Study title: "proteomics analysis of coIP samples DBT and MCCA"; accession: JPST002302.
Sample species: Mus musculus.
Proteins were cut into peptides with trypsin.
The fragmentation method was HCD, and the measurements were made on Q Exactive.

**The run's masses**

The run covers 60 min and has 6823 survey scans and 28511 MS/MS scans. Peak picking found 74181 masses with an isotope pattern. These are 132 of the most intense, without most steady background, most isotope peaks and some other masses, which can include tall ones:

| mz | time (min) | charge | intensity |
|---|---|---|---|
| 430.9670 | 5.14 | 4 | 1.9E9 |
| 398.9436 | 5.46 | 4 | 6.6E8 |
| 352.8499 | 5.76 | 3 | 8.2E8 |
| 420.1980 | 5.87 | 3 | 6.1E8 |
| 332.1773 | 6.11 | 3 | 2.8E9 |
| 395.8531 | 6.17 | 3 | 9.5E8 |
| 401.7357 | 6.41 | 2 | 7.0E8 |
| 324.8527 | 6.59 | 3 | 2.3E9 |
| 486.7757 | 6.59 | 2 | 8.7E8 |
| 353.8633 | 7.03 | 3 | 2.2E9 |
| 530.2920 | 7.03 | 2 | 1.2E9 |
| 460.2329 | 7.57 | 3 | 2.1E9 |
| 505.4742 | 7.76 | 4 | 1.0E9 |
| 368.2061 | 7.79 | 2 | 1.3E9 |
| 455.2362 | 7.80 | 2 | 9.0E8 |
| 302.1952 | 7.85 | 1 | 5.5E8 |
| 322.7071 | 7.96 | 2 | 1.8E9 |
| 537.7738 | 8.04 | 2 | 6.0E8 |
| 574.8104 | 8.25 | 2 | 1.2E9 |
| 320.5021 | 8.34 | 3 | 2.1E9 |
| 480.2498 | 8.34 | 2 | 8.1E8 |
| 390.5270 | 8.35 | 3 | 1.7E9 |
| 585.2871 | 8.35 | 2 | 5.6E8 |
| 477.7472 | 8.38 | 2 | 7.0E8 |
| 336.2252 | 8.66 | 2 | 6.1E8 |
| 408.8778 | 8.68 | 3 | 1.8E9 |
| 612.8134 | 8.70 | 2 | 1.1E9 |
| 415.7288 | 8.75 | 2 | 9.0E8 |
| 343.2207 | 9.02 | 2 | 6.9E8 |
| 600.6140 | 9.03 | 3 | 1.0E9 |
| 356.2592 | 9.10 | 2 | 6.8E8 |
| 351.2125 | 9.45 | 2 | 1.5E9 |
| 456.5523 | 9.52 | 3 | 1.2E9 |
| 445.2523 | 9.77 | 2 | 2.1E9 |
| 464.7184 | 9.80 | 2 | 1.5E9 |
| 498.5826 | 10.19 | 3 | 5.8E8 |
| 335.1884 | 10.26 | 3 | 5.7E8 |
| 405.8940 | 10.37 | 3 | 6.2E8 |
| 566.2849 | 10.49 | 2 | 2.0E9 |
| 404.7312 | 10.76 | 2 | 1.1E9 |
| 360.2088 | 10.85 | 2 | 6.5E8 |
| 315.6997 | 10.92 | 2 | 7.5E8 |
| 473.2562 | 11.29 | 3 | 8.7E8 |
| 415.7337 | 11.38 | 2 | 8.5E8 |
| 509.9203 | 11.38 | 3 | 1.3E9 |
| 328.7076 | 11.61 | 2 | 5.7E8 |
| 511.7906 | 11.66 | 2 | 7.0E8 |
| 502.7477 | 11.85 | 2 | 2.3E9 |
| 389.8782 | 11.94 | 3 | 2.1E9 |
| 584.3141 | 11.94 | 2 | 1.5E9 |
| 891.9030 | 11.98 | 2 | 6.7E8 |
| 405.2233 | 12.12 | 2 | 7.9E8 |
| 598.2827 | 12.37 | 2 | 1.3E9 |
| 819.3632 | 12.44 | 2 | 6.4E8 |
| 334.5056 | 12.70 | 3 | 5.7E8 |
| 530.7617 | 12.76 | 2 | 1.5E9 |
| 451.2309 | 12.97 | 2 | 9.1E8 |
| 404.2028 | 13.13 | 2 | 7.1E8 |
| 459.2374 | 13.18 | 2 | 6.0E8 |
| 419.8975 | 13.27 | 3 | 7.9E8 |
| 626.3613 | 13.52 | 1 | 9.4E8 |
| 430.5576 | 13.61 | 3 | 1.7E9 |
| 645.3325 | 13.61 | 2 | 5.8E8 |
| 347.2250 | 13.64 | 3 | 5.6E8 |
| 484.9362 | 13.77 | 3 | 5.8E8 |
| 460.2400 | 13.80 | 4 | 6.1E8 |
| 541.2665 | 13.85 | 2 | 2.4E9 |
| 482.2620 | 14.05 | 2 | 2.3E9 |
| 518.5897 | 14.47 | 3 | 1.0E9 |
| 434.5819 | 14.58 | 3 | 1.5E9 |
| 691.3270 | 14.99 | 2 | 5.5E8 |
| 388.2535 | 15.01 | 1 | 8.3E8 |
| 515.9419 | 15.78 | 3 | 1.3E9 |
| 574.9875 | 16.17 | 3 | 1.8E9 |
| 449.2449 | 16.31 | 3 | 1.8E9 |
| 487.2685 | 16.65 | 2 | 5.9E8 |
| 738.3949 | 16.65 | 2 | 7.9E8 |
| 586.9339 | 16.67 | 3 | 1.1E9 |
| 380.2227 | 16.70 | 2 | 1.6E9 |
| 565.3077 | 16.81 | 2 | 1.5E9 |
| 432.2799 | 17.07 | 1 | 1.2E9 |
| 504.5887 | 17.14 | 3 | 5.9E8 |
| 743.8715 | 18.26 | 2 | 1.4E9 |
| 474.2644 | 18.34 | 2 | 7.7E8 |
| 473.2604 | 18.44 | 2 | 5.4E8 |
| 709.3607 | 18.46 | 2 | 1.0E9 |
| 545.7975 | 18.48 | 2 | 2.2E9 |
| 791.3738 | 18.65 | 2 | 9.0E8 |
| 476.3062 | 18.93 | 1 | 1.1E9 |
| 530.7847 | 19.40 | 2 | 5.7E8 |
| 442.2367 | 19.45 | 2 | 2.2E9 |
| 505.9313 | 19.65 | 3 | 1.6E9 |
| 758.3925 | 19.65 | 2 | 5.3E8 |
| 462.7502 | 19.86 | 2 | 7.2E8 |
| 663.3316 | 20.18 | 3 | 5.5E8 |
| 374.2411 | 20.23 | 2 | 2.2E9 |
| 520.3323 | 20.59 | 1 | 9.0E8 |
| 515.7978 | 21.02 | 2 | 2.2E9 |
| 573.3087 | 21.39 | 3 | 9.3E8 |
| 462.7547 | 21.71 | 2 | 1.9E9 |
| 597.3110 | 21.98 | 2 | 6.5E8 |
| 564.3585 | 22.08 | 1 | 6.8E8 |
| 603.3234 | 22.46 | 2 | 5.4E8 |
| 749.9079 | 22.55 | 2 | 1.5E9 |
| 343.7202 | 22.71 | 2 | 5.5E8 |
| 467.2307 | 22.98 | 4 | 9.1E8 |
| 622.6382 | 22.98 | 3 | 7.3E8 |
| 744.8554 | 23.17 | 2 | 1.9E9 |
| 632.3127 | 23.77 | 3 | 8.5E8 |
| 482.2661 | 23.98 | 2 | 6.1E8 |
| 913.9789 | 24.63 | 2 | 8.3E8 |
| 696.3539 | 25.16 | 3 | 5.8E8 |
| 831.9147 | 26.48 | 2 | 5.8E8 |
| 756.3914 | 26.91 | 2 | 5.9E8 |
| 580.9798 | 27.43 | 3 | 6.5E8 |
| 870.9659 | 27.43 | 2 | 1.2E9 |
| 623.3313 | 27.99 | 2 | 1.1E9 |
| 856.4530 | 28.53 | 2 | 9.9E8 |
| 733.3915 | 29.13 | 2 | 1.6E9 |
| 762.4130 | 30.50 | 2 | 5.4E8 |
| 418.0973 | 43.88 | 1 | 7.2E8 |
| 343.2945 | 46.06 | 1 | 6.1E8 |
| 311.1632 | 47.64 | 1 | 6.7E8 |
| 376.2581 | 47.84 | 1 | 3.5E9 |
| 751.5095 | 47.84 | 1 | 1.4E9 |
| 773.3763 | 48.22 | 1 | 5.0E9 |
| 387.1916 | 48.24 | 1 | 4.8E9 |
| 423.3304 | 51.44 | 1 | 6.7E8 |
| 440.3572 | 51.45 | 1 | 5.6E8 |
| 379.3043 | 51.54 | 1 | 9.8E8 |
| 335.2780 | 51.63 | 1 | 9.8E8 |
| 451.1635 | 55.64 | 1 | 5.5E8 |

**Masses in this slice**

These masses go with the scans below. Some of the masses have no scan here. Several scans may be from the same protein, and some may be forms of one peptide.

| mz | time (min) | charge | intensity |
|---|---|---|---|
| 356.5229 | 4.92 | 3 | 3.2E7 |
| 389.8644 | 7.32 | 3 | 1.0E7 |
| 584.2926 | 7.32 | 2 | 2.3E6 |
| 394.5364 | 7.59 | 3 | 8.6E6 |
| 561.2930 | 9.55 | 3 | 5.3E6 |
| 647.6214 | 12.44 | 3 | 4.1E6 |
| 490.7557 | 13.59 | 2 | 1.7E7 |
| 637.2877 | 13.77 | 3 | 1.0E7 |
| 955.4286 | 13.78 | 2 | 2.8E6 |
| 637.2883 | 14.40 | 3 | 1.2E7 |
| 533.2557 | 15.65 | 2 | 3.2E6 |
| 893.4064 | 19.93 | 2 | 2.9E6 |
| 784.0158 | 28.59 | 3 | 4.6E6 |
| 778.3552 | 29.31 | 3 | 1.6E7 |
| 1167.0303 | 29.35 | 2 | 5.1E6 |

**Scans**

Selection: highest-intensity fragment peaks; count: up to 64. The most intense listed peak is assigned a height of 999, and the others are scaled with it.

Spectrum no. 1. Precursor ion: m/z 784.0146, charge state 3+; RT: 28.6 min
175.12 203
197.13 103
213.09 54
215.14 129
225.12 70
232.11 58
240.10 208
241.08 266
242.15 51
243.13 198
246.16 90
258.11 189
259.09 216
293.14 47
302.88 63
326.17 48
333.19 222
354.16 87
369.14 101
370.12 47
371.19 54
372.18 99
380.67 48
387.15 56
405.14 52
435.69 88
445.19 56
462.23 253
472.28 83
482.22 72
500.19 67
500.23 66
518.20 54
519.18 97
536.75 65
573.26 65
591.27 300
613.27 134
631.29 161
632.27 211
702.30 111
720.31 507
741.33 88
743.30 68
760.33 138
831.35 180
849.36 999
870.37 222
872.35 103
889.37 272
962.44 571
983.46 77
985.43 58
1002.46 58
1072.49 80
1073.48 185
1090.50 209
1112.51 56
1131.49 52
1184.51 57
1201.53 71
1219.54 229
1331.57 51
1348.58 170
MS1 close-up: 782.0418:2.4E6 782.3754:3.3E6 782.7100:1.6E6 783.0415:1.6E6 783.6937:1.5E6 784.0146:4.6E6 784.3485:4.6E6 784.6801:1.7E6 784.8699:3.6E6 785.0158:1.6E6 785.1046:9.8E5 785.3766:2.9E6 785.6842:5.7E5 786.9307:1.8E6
ID: M(+15.99)Q(+0.98)QNIQELEEQLEEEESAR (prob. 40%); alternatively M(+15.99)QQ(+0.98)NIQELEEQLEEEESAR (prob. 30%); alternatively M(+15.99)QQNIQ(+0.98)ELEEQLEEEESAR (prob. 20%)
These differ only in where the modification sits.
Source protein: Myosin-9 (Myh9, Q8VDD5)
Fragment ions (first sequence): y(1) = 175.12 | y(2) = 246.16 | y(3) = 333.19 | y(4) = 462.23 | y(5) = 591.27 | y(6) = 720.31 | y(7) = 849.36 | y(8) = 962.44 | y(9) = 1090.50 | y(10) = 1219.54 | y(11) = 1348.58 | b(3) = 405.14 | b(4) = 519.18 | b(5) = 632.27 | b(6) = 760.33 | b(7) = 889.37 | b(8) = 1002.46 | b(9) = 1131.49 | y(5)-H2O = 573.26 | y(6)-H2O = 702.30 | y(7)-H2O = 831.35 | y(9)-H2O = 1072.49 | y(9)-NH3 = 1073.48 | y(9)-H2O^2 = 536.75 | y(10)-H2O = 1201.53 | b(2)-CH4SO = 213.09 | b(6)-NH3 = 743.30 | b(7)-NH3 = 872.35 | b(8)-NH3 = 985.43 | internal EL-CO = 215.14 | internal EL-H2O = 225.12 | internal EE-H2O = 241.08 | internal IQ = 242.15 | internal EL = 243.13 | internal Q(+0.98)Q = 258.11 | internal EE = 259.09 | internal ELE-H2O = 354.16 | internal EEQ-H2O = 369.14 | internal IQE = 371.19 | internal ELE = 372.18 | internal EEQ = 387.15 | internal QELE = 500.23

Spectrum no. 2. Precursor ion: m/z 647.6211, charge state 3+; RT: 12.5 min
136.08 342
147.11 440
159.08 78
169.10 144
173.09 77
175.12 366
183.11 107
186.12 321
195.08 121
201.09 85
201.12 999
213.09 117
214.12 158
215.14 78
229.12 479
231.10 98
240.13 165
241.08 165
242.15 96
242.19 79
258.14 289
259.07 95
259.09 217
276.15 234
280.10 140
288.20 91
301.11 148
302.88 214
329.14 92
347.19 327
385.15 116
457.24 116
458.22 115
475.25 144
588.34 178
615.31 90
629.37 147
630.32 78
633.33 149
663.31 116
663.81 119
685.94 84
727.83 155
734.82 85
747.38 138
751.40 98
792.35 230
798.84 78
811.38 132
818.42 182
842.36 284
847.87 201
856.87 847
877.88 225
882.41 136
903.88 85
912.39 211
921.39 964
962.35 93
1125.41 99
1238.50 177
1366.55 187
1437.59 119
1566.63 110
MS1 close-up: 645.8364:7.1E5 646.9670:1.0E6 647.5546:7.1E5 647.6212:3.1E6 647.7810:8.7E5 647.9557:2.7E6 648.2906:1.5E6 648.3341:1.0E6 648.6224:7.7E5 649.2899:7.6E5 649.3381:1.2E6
ID: VEEEEERC(+57.02)Q(+0.98)YLQAEK (prob. 95%)
Source protein: Myosin-9 (Myh9, Q8VDD5)
Fragment ions: y(1) = 147.11 | y(2) = 276.15 | y(3) = 347.19 | y(4) = 475.25 | y(5) = 588.34 | y(6) = 751.40 | y(10)^2 = 663.31 | y(11)^2 = 727.83 | y(12)^2 = 792.35 | y(13)^2 = 856.87 | y(14)^2 = 921.39 | b(2) = 229.12 | y(2)-H2O = 258.14 | y(4)-H2O = 457.24 | y(4)-NH3 = 458.22 | y(13)-H2O^2 = 847.87 | y(14)-H2O^2 = 912.39 | a(2) = 201.12 | internal AE-CO = 173.09 | internal AE = 201.09 | internal EE-CO = 231.10 | internal EE-H2O = 241.08 | internal LQ = 242.15 | internal EE = 259.09 | internal QAE = 329.14 | imm Y = 136.08 | y(10)^2 iso1 = 663.81

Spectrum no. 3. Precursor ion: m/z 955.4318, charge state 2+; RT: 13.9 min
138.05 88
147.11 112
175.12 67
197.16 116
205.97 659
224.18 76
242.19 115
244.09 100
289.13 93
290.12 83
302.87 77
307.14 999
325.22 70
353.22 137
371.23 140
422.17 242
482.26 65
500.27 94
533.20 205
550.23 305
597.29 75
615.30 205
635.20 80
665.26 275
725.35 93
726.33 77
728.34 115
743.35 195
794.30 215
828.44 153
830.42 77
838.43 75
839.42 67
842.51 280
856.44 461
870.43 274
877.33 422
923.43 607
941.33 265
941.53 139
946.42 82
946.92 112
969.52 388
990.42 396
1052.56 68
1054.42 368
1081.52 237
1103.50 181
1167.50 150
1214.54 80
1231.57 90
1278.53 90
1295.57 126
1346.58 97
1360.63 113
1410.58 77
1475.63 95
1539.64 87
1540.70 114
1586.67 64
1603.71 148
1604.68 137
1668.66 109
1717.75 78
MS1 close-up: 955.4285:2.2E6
ID: KLEEDQIIM(+15.99)EDQN(+0.98)C(+57.02)K (prob. 99%)
Source protein: Myosin-9 (Myh9, Q8VDD5)
Fragment ions: y(1) = 147.11 | y(2) = 307.14 | y(3) = 422.17 | y(4) = 550.23 | y(5) = 665.26 | y(6) = 794.30 | y(7) = 941.33 | y(8) = 1054.42 | y(9) = 1167.50 | y(10) = 1295.57 | y(11) = 1410.58 | y(12) = 1539.64 | y(13) = 1668.66 | b(2) = 242.19 | b(3) = 371.23 | b(4) = 500.27 | b(5) = 615.30 | b(6) = 743.35 | b(7) = 856.44 | b(8) = 969.52 | b(11) = 1360.63 | b(13) = 1603.71 | y(2)-H2O = 289.13 | y(2)-NH3 = 290.12 | y(4)-NH3 = 533.20 | y(7)-CH4SO = 877.33 | y(8)-CH4SO = 990.42 | y(9)-CH4SO = 1103.50 | y(10)-CH4SO = 1231.57 | y(10)-NH3 = 1278.53 | y(11)-CH4SO = 1346.58 | y(12)-CH4SO = 1475.63 | y(14)-CH4SO = 1717.75 | b(2)-H2O = 224.18 | b(3)-H2O = 353.22 | b(4)-H2O = 482.26 | b(5)-H2O = 597.29 | b(6)-H2O = 725.35 | b(6)-NH3 = 726.33 | b(7)-H2O = 838.43 | b(7)-NH3 = 839.42 | b(9)-CH4SO = 1052.56 | a(7) = 828.44 | a(8) = 941.53 | prec-CH4SO^2 = 923.43 | prec-H2O^2 = 946.42 | prec-NH3^2 = 946.92 | internal DQ = 244.09

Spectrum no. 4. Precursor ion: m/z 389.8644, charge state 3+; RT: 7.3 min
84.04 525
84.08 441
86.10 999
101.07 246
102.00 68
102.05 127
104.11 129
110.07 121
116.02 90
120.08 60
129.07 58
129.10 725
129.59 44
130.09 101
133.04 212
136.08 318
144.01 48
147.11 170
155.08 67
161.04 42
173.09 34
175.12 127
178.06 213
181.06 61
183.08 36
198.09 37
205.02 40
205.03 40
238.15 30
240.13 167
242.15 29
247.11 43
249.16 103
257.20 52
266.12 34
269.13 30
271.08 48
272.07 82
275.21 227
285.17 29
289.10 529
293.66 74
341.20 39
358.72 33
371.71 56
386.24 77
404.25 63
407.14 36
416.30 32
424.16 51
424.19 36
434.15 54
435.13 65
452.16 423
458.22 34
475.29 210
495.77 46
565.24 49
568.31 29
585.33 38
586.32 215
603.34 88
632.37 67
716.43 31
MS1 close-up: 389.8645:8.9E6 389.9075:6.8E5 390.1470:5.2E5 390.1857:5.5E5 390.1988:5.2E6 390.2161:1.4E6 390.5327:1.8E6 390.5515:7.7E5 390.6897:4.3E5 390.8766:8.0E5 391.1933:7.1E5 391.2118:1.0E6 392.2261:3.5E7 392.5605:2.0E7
ID: C(+57.02)QYLQAEKK (prob. 99%)
Source protein: Myosin-9 (Myh9, Q8VDD5)
Fragment ions: y(1) = 147.11 | y(2) = 275.21 | y(3) = 404.25 | y(4) = 475.29 | y(4)^2 = 238.15 | y(5) = 603.34 | y(6) = 716.43 | y(6)^2 = 358.72 | b(2) = 289.10 | b(3) = 452.16 | b(4) = 565.24 | y(1)-H2O = 129.10 | y(1)-NH3 = 130.09 | y(2)-H2O = 257.20 | y(2)-NH3^2 = 129.59 | y(3)-H2O = 386.24 | y(5)-H2O = 585.33 | y(5)-NH3 = 586.32 | y(5)-NH3^2 = 293.66 | y(8)-NH3^2 = 495.77 | b(2)-H2O = 271.08 | b(2)-NH3 = 272.07 | b(3)-H2O = 434.15 | b(3)-NH3 = 435.13 | a(1) = 133.04 | a(3) = 424.16 | internal LQ = 242.15 | imm E-H2O = 84.04 | imm K-NH3 = 84.08 | imm L/I = 86.10 | imm Q = 101.07 | imm E = 102.05 | imm Y = 136.08

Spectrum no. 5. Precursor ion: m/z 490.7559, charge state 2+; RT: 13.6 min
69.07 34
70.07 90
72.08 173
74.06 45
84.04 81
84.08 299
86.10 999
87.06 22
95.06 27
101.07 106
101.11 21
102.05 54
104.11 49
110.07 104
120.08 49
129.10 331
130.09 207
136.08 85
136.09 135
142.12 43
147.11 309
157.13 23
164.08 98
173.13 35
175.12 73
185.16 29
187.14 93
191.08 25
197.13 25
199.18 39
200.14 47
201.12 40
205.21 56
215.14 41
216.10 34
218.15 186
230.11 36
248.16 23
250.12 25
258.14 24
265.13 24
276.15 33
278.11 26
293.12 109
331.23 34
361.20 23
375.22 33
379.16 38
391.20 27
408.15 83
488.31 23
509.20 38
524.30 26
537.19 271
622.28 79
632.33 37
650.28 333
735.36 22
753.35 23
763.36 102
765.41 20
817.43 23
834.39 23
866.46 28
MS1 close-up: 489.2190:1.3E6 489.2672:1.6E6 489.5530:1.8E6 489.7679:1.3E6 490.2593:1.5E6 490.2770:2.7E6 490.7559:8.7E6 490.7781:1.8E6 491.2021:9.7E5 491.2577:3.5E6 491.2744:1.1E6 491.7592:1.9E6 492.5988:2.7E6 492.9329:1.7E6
ID: (+26.02)-HEDELLAK (prob. 90%)
Source protein: Myosin-9 (Myh9, Q8VDD5)
Fragment ions: y(1) = 147.11 | y(2) = 218.15 | y(3) = 331.23 | y(7) = 817.43 | b(1) = 164.08 | b(2) = 293.12 | b(3) = 408.15 | b(4) = 537.19 | b(5) = 650.28 | b(6) = 763.36 | b(7) = 834.39 | y(1)-H2O = 129.10 | y(1)-NH3 = 130.09 | y(2)-H2O = 200.14 | y(2)-NH3 = 201.12 | a(1) = 136.09 | a(2) = 265.13 | a(4) = 509.20 | a(5) = 622.28 | a(6) = 735.36 | imm E-H2O = 84.04 | imm K-NH3 = 84.08 | imm L/I = 86.10 | imm K = 101.11 | imm E = 102.05 | imm H = 110.07

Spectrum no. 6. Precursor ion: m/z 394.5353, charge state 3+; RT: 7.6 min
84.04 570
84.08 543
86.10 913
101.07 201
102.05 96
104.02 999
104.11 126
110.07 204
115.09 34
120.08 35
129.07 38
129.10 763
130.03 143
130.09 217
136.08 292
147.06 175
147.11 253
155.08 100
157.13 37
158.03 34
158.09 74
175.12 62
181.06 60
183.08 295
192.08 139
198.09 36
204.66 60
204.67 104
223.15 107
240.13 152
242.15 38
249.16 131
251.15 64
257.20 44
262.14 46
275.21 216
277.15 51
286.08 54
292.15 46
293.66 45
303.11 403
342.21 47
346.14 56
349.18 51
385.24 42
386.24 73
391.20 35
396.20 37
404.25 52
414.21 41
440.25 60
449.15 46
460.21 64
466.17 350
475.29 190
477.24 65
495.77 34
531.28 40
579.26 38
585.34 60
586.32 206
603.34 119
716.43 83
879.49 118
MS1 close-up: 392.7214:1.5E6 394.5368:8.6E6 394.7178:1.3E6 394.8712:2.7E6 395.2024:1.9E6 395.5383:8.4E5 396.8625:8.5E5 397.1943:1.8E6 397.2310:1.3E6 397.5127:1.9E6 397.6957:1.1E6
Compared with scan 4, this peptide measures about 14.01 Da heavier. Shared peaks include scan 4's y(1), y(2), y(3), y(4), y(5) and y(6). Moved by the same mass: scan 4's b(2) to 303.11, b(3) to 466.17, b(4) to 579.26.
ID: C(+71.04)QYLQAEKK (prob. 75%); alternatively anything else (prob. 25%)
Source protein: Myosin-9 (Myh9, Q8VDD5), if the peptide is right
Fragment ions: y(1) = 147.11 | y(2) = 275.21 | y(3) = 404.25 | y(4) = 475.29 | y(5) = 603.34 | y(6) = 716.43 | y(7) = 879.49 | y(7)^2 = 440.25 | b(2) = 303.11 | b(3) = 466.17 | b(4) = 579.26 | y(1)-H2O = 129.10 | y(1)-NH3 = 130.09 | y(2)-H2O = 257.20 | y(3)-H2O = 386.24 | y(5)-H2O = 585.34 | y(5)-NH3 = 586.32 | y(5)-NH3^2 = 293.66 | y(8)-NH3^2 = 495.77 | b(2)-NH3 = 286.08 | b(3)-NH3 = 449.15 | a(1) = 147.06 | internal LQ = 242.15 | internal YL-CO = 249.16 | internal YL = 277.15 | imm E-H2O = 84.04 | imm K-NH3 = 84.08 | imm L/I = 86.10 | imm Q = 101.07 | imm E = 102.05 | imm Y = 136.08

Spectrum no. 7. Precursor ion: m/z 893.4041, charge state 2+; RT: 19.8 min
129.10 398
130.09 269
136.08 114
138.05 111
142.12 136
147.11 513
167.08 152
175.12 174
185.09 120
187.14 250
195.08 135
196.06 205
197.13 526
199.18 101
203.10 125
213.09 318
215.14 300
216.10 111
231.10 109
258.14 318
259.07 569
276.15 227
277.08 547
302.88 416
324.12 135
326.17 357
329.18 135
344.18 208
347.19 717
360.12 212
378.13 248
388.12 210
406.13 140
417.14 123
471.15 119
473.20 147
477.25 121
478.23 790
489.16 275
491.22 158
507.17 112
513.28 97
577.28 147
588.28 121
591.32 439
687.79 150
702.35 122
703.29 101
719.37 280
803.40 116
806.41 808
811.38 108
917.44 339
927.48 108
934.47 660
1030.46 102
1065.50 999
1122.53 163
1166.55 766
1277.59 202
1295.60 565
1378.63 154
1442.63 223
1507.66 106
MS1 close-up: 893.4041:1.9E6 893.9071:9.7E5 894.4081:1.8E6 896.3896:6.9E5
ID: LTEM(+15.99)ETMQSQLMAEK (prob. 99%)
Source protein: Myosin-9 (Myh9, Q8VDD5)
Fragment ions: y(1) = 147.11 | y(2) = 276.15 | y(3) = 347.19 | y(4) = 478.23 | y(5) = 591.32 | y(6) = 719.37 | y(7) = 806.41 | y(8) = 934.47 | y(9) = 1065.50 | y(10) = 1166.55 | y(11) = 1295.60 | y(12) = 1442.63 | b(2) = 215.14 | b(3) = 344.18 | b(4) = 491.22 | y(1)-H2O = 129.10 | y(1)-NH3 = 130.09 | y(2)-H2O = 258.14 | y(3)-H2O = 329.18 | y(6)-NH3 = 702.35 | y(8)-NH3 = 917.44 | y(11)-H2O = 1277.59 | y(12)-CH4SO = 1378.63 | b(2)-H2O = 197.13 | b(3)-H2O = 326.17 | b(4)-H2O = 473.20 | b(6)-H2O = 703.29 | a(2) = 187.14 | internal TE-CO = 203.10 | internal TE-H2O = 213.09 | internal QS = 216.10 | internal TE = 231.10 | internal EM(+15.99)-H2O = 259.07 | internal EM(+15.99) = 277.08 | internal TEM(+15.99)-H2O = 360.12 | internal TEM(+15.99) = 378.13 | internal EM(+15.99)E-H2O = 388.12 | internal EM(+15.99)E = 406.13 | internal TEM(+15.99)E = 507.17

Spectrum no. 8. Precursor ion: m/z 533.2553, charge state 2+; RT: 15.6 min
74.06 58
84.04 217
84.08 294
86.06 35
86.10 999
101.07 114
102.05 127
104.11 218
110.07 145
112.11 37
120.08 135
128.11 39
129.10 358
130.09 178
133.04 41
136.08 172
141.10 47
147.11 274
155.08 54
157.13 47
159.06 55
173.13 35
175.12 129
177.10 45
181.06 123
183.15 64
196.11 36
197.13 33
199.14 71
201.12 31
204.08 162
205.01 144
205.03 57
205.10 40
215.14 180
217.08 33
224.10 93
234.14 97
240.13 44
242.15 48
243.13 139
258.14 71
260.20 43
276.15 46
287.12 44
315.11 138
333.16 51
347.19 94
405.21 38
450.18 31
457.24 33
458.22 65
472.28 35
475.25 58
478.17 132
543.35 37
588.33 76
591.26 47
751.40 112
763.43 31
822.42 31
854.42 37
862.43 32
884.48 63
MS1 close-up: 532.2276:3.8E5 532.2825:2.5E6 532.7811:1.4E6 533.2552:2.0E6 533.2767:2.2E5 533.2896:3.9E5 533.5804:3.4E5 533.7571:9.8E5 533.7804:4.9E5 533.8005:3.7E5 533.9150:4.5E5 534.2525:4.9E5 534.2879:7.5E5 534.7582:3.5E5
Against scan 2, the neutral mass is about 875.35 Da lighter. Recurring here: scan 2's y(1), y(2), y(3), y(4), y(5) and y(6).
ID: (+26.02)-C(+57.02)QYLQAEK (prob. 90%)
Source protein: Myosin-9 (Myh9, Q8VDD5)
Fragment ions: y(1) = 147.11 | y(2) = 276.15 | y(3) = 347.19 | y(4) = 475.25 | y(5) = 588.33 | y(6) = 751.40 | b(2) = 315.11 | b(3) = 478.17 | b(4) = 591.26 | y(1)-H2O = 129.10 | y(1)-NH3 = 130.09 | y(2)-H2O = 258.14 | y(4)-H2O = 457.24 | y(4)-NH3 = 458.22 | y(7)-NH3 = 862.43 | a(1) = 159.06 | a(2) = 287.12 | a(3) = 450.18 | internal LQ = 242.15 | internal QYL = 405.21 | imm E-H2O = 84.04 | imm K-NH3 = 84.08 | imm L/I = 86.10 | imm Q = 101.07 | imm E = 102.05 | imm C(cam) = 133.04 | imm Y = 136.08

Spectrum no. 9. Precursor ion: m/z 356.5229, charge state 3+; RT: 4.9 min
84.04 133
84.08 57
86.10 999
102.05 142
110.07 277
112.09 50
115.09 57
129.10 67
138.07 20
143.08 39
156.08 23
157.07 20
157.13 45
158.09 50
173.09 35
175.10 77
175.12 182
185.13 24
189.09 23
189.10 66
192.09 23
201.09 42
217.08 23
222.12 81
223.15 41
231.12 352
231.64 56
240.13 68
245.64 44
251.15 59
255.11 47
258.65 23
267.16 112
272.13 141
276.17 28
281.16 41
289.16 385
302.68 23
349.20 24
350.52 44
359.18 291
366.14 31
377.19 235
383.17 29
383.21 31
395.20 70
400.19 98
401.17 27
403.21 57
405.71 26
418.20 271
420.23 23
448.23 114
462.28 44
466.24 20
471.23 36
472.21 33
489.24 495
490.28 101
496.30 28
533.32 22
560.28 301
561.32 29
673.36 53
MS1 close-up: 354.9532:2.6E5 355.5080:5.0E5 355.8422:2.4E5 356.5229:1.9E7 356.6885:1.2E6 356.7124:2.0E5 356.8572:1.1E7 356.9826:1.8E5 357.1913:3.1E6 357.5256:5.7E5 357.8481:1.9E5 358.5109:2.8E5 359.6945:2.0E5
ID: EKHLAAENR (prob. 99%)
Source protein: Myosin-9 (Myh9, Q8VDD5)
Fragment ions: y(1) = 175.12 | y(2) = 289.16 | y(3) = 418.20 | y(4) = 489.24 | y(5) = 560.28 | y(6) = 673.36 | y(7)^2 = 405.71 | b(3) = 395.20 | y(1)-NH3 = 158.09 | y(2)-NH3 = 272.13 | y(3)-H2O = 400.19 | y(3)-NH3 = 401.17 | y(4)-H2O = 471.23 | y(4)-NH3 = 472.21 | b(2)-H2O = 240.13 | b(3)-H2O = 377.19 | b(3)-H2O^2 = 189.10 | b(4)-H2O = 490.28 | b(4)-H2O^2 = 245.64 | b(5)-H2O = 561.32 | b(5)-H2O^2 = 281.16 | a(1) = 102.05 | prec-H2O^3 = 350.52 | internal AA-CO = 115.09 | internal AA = 143.08 | internal LA-CO = 157.13 | internal AE-CO = 173.09 | internal LA = 185.13 | internal AE = 201.09 | internal HL-CO = 223.15 | internal HL = 251.15 | imm E-H2O = 84.04 | imm K-NH3 = 84.08 | imm L/I = 86.10 | imm H = 110.07 | imm R-NH3 = 112.09

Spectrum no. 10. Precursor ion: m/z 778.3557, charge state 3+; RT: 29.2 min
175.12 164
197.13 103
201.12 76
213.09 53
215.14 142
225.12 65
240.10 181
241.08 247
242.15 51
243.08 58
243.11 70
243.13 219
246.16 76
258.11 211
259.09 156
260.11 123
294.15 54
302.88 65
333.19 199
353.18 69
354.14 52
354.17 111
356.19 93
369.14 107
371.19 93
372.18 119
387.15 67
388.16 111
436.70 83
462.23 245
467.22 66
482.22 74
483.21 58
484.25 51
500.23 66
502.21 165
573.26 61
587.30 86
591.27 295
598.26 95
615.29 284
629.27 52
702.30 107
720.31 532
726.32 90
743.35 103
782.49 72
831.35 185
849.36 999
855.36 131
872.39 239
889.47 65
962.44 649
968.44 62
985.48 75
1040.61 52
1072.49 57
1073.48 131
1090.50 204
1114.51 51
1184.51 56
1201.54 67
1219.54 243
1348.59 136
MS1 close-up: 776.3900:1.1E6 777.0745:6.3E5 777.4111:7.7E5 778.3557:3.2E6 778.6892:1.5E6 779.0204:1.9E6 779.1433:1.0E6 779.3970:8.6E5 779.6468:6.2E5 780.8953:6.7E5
ID: MQQNIQELEEQLEEEESAR (prob. 99%)
Source protein: Myosin-9 (Myh9, Q8VDD5)
Fragment ions: y(1) = 175.12 | y(2) = 246.16 | y(3) = 333.19 | y(4) = 462.23 | y(5) = 591.27 | y(6) = 720.31 | y(7) = 849.36 | y(8) = 962.44 | y(9) = 1090.50 | y(10) = 1219.54 | y(11) = 1348.59 | b(2) = 260.11 | b(3) = 388.16 | b(4) = 502.21 | b(5) = 615.29 | b(6) = 743.35 | b(7) = 872.39 | b(8) = 985.48 | b(9) = 1114.51 | y(5)-H2O = 573.26 | y(6)-H2O = 702.30 | y(7)-H2O = 831.35 | y(9)-H2O = 1072.49 | y(9)-NH3 = 1073.48 | y(10)-H2O = 1201.54 | b(2)-NH3 = 243.08 | b(5)-NH3 = 598.26 | b(6)-NH3 = 726.32 | b(7)-NH3 = 855.36 | b(8)-NH3 = 968.44 | a(5) = 587.30 | internal EL-CO = 215.14 | internal EL-H2O = 225.12 | internal QE-H2O = 240.10 | internal EE-H2O = 241.08 | internal IQ = 242.15 | internal QN = 243.11 | internal EL = 243.13 | internal QE = 258.11 | internal EE = 259.09 | internal IQE-H2O = 353.18 | internal ELE-H2O = 354.17 | internal QNI = 356.19 | internal EEQ-H2O = 369.14 | internal IQE = 371.19 | internal ELE = 372.18 | internal EEQ = 387.15 | internal QQNI = 484.25 | internal QELE = 500.23

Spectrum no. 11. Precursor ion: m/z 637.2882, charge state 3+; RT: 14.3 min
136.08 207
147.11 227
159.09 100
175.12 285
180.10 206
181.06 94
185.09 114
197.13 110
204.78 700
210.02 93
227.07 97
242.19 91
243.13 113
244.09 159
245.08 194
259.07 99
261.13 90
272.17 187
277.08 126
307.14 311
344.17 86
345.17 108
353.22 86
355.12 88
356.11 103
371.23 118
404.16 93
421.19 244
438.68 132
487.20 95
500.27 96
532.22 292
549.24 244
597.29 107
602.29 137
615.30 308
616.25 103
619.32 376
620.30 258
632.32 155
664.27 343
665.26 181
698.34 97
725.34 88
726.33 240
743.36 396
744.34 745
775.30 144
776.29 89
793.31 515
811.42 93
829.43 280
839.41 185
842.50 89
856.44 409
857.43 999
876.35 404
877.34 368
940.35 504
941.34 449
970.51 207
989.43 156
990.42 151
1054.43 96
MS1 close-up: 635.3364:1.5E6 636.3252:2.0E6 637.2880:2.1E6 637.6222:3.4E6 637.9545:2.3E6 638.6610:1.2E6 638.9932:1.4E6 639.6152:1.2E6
The same neutral mass as scan 3, at another charge and at about the same time. A modification may sit on another residue here, which would move the fragments between the two sites. The peaks in common include scan 3's b(2), b(3), b(4), b(5), y(1) and y(2).
ID: KLEEDQ(+0.98)IIM(+15.99)EDQNC(+57.02)K (prob. 65%); alternatively anything else (prob. 35%)
Source protein: Myosin-9 (Myh9, Q8VDD5), if the peptide is right
Fragment ions: y(1) = 147.11 | y(2) = 307.14 | y(3) = 421.19 | y(4) = 549.24 | y(5) = 664.27 | y(6) = 793.31 | y(7) = 940.35 | b(2) = 242.19 | b(3) = 371.23 | b(4) = 500.27 | b(5) = 615.30 | b(6) = 744.34 | b(7) = 857.43 | b(8) = 970.51 | y(3)-NH3 = 404.16 | y(4)-NH3 = 532.22 | y(6)-H2O = 775.30 | y(6)-NH3 = 776.29 | y(7)-CH4SO = 876.35 | y(8)-CH4SO = 989.43 | b(3)-H2O = 353.22 | b(5)-H2O = 597.29 | b(6)-H2O = 726.33 | b(7)-H2O = 839.41 | a(7) = 829.43 | internal ED-H2O = 227.07 | internal LE = 243.13 | internal DQ = 244.09 | internal ED = 245.08 | internal M(+15.99)E-H2O = 259.07 | internal IM(+15.99) = 261.13 | internal M(+15.99)E = 277.08 | internal LEED = 487.20

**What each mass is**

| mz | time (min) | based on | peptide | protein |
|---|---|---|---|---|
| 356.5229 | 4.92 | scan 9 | EKHLAAENR | Myh9 |
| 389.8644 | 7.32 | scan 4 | C(+57.02)QYLQAEKK | Myh9 |
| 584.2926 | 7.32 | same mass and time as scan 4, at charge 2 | C(+57.02)QYLQAEKK | Myh9 |
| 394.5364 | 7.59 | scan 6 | C(+71.04)QYLQAEKK (uncertain) | Myh9, if the peptide is right |
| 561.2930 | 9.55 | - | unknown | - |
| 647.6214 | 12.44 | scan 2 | VEEEEERC(+57.02)Q(+0.98)YLQAEK | Myh9 |
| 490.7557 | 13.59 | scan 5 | (+26.02)-HEDELLAK | Myh9 |
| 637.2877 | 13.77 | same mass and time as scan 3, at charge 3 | KLEEDQIIM(+15.99)EDQN(+0.98)C(+57.02)K | Myh9 |
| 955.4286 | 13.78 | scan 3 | KLEEDQIIM(+15.99)EDQN(+0.98)C(+57.02)K | Myh9 |
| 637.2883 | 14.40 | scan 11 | KLEEDQ(+0.98)IIM(+15.99)EDQNC(+57.02)K (uncertain) | Myh9, if the peptide is right |
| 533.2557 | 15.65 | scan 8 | (+26.02)-C(+57.02)QYLQAEK | Myh9 |
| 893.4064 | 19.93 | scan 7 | LTEM(+15.99)ETMQSQLMAEK | Myh9 |
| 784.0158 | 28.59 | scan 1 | M(+15.99)Q(+0.98)QNIQELEEQLEEEESAR (site uncertain) | Myh9 |
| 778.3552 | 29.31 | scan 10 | MQQNIQELEEQLEEEESAR | Myh9 |
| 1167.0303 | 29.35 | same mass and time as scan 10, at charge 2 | MQQNIQELEEQLEEEESAR | Myh9 |

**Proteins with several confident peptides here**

- Scans 1, 2, 3, 4, 5, 7, 8, 9 and 10: 8 peptides of Myosin-9 (Myh9, Q8VDD5). These scans cover residues 843-850, 859-882, 924-939, 941-959 and 975-989 of its 1960 residues. Scans 6 and 11 may belong here too.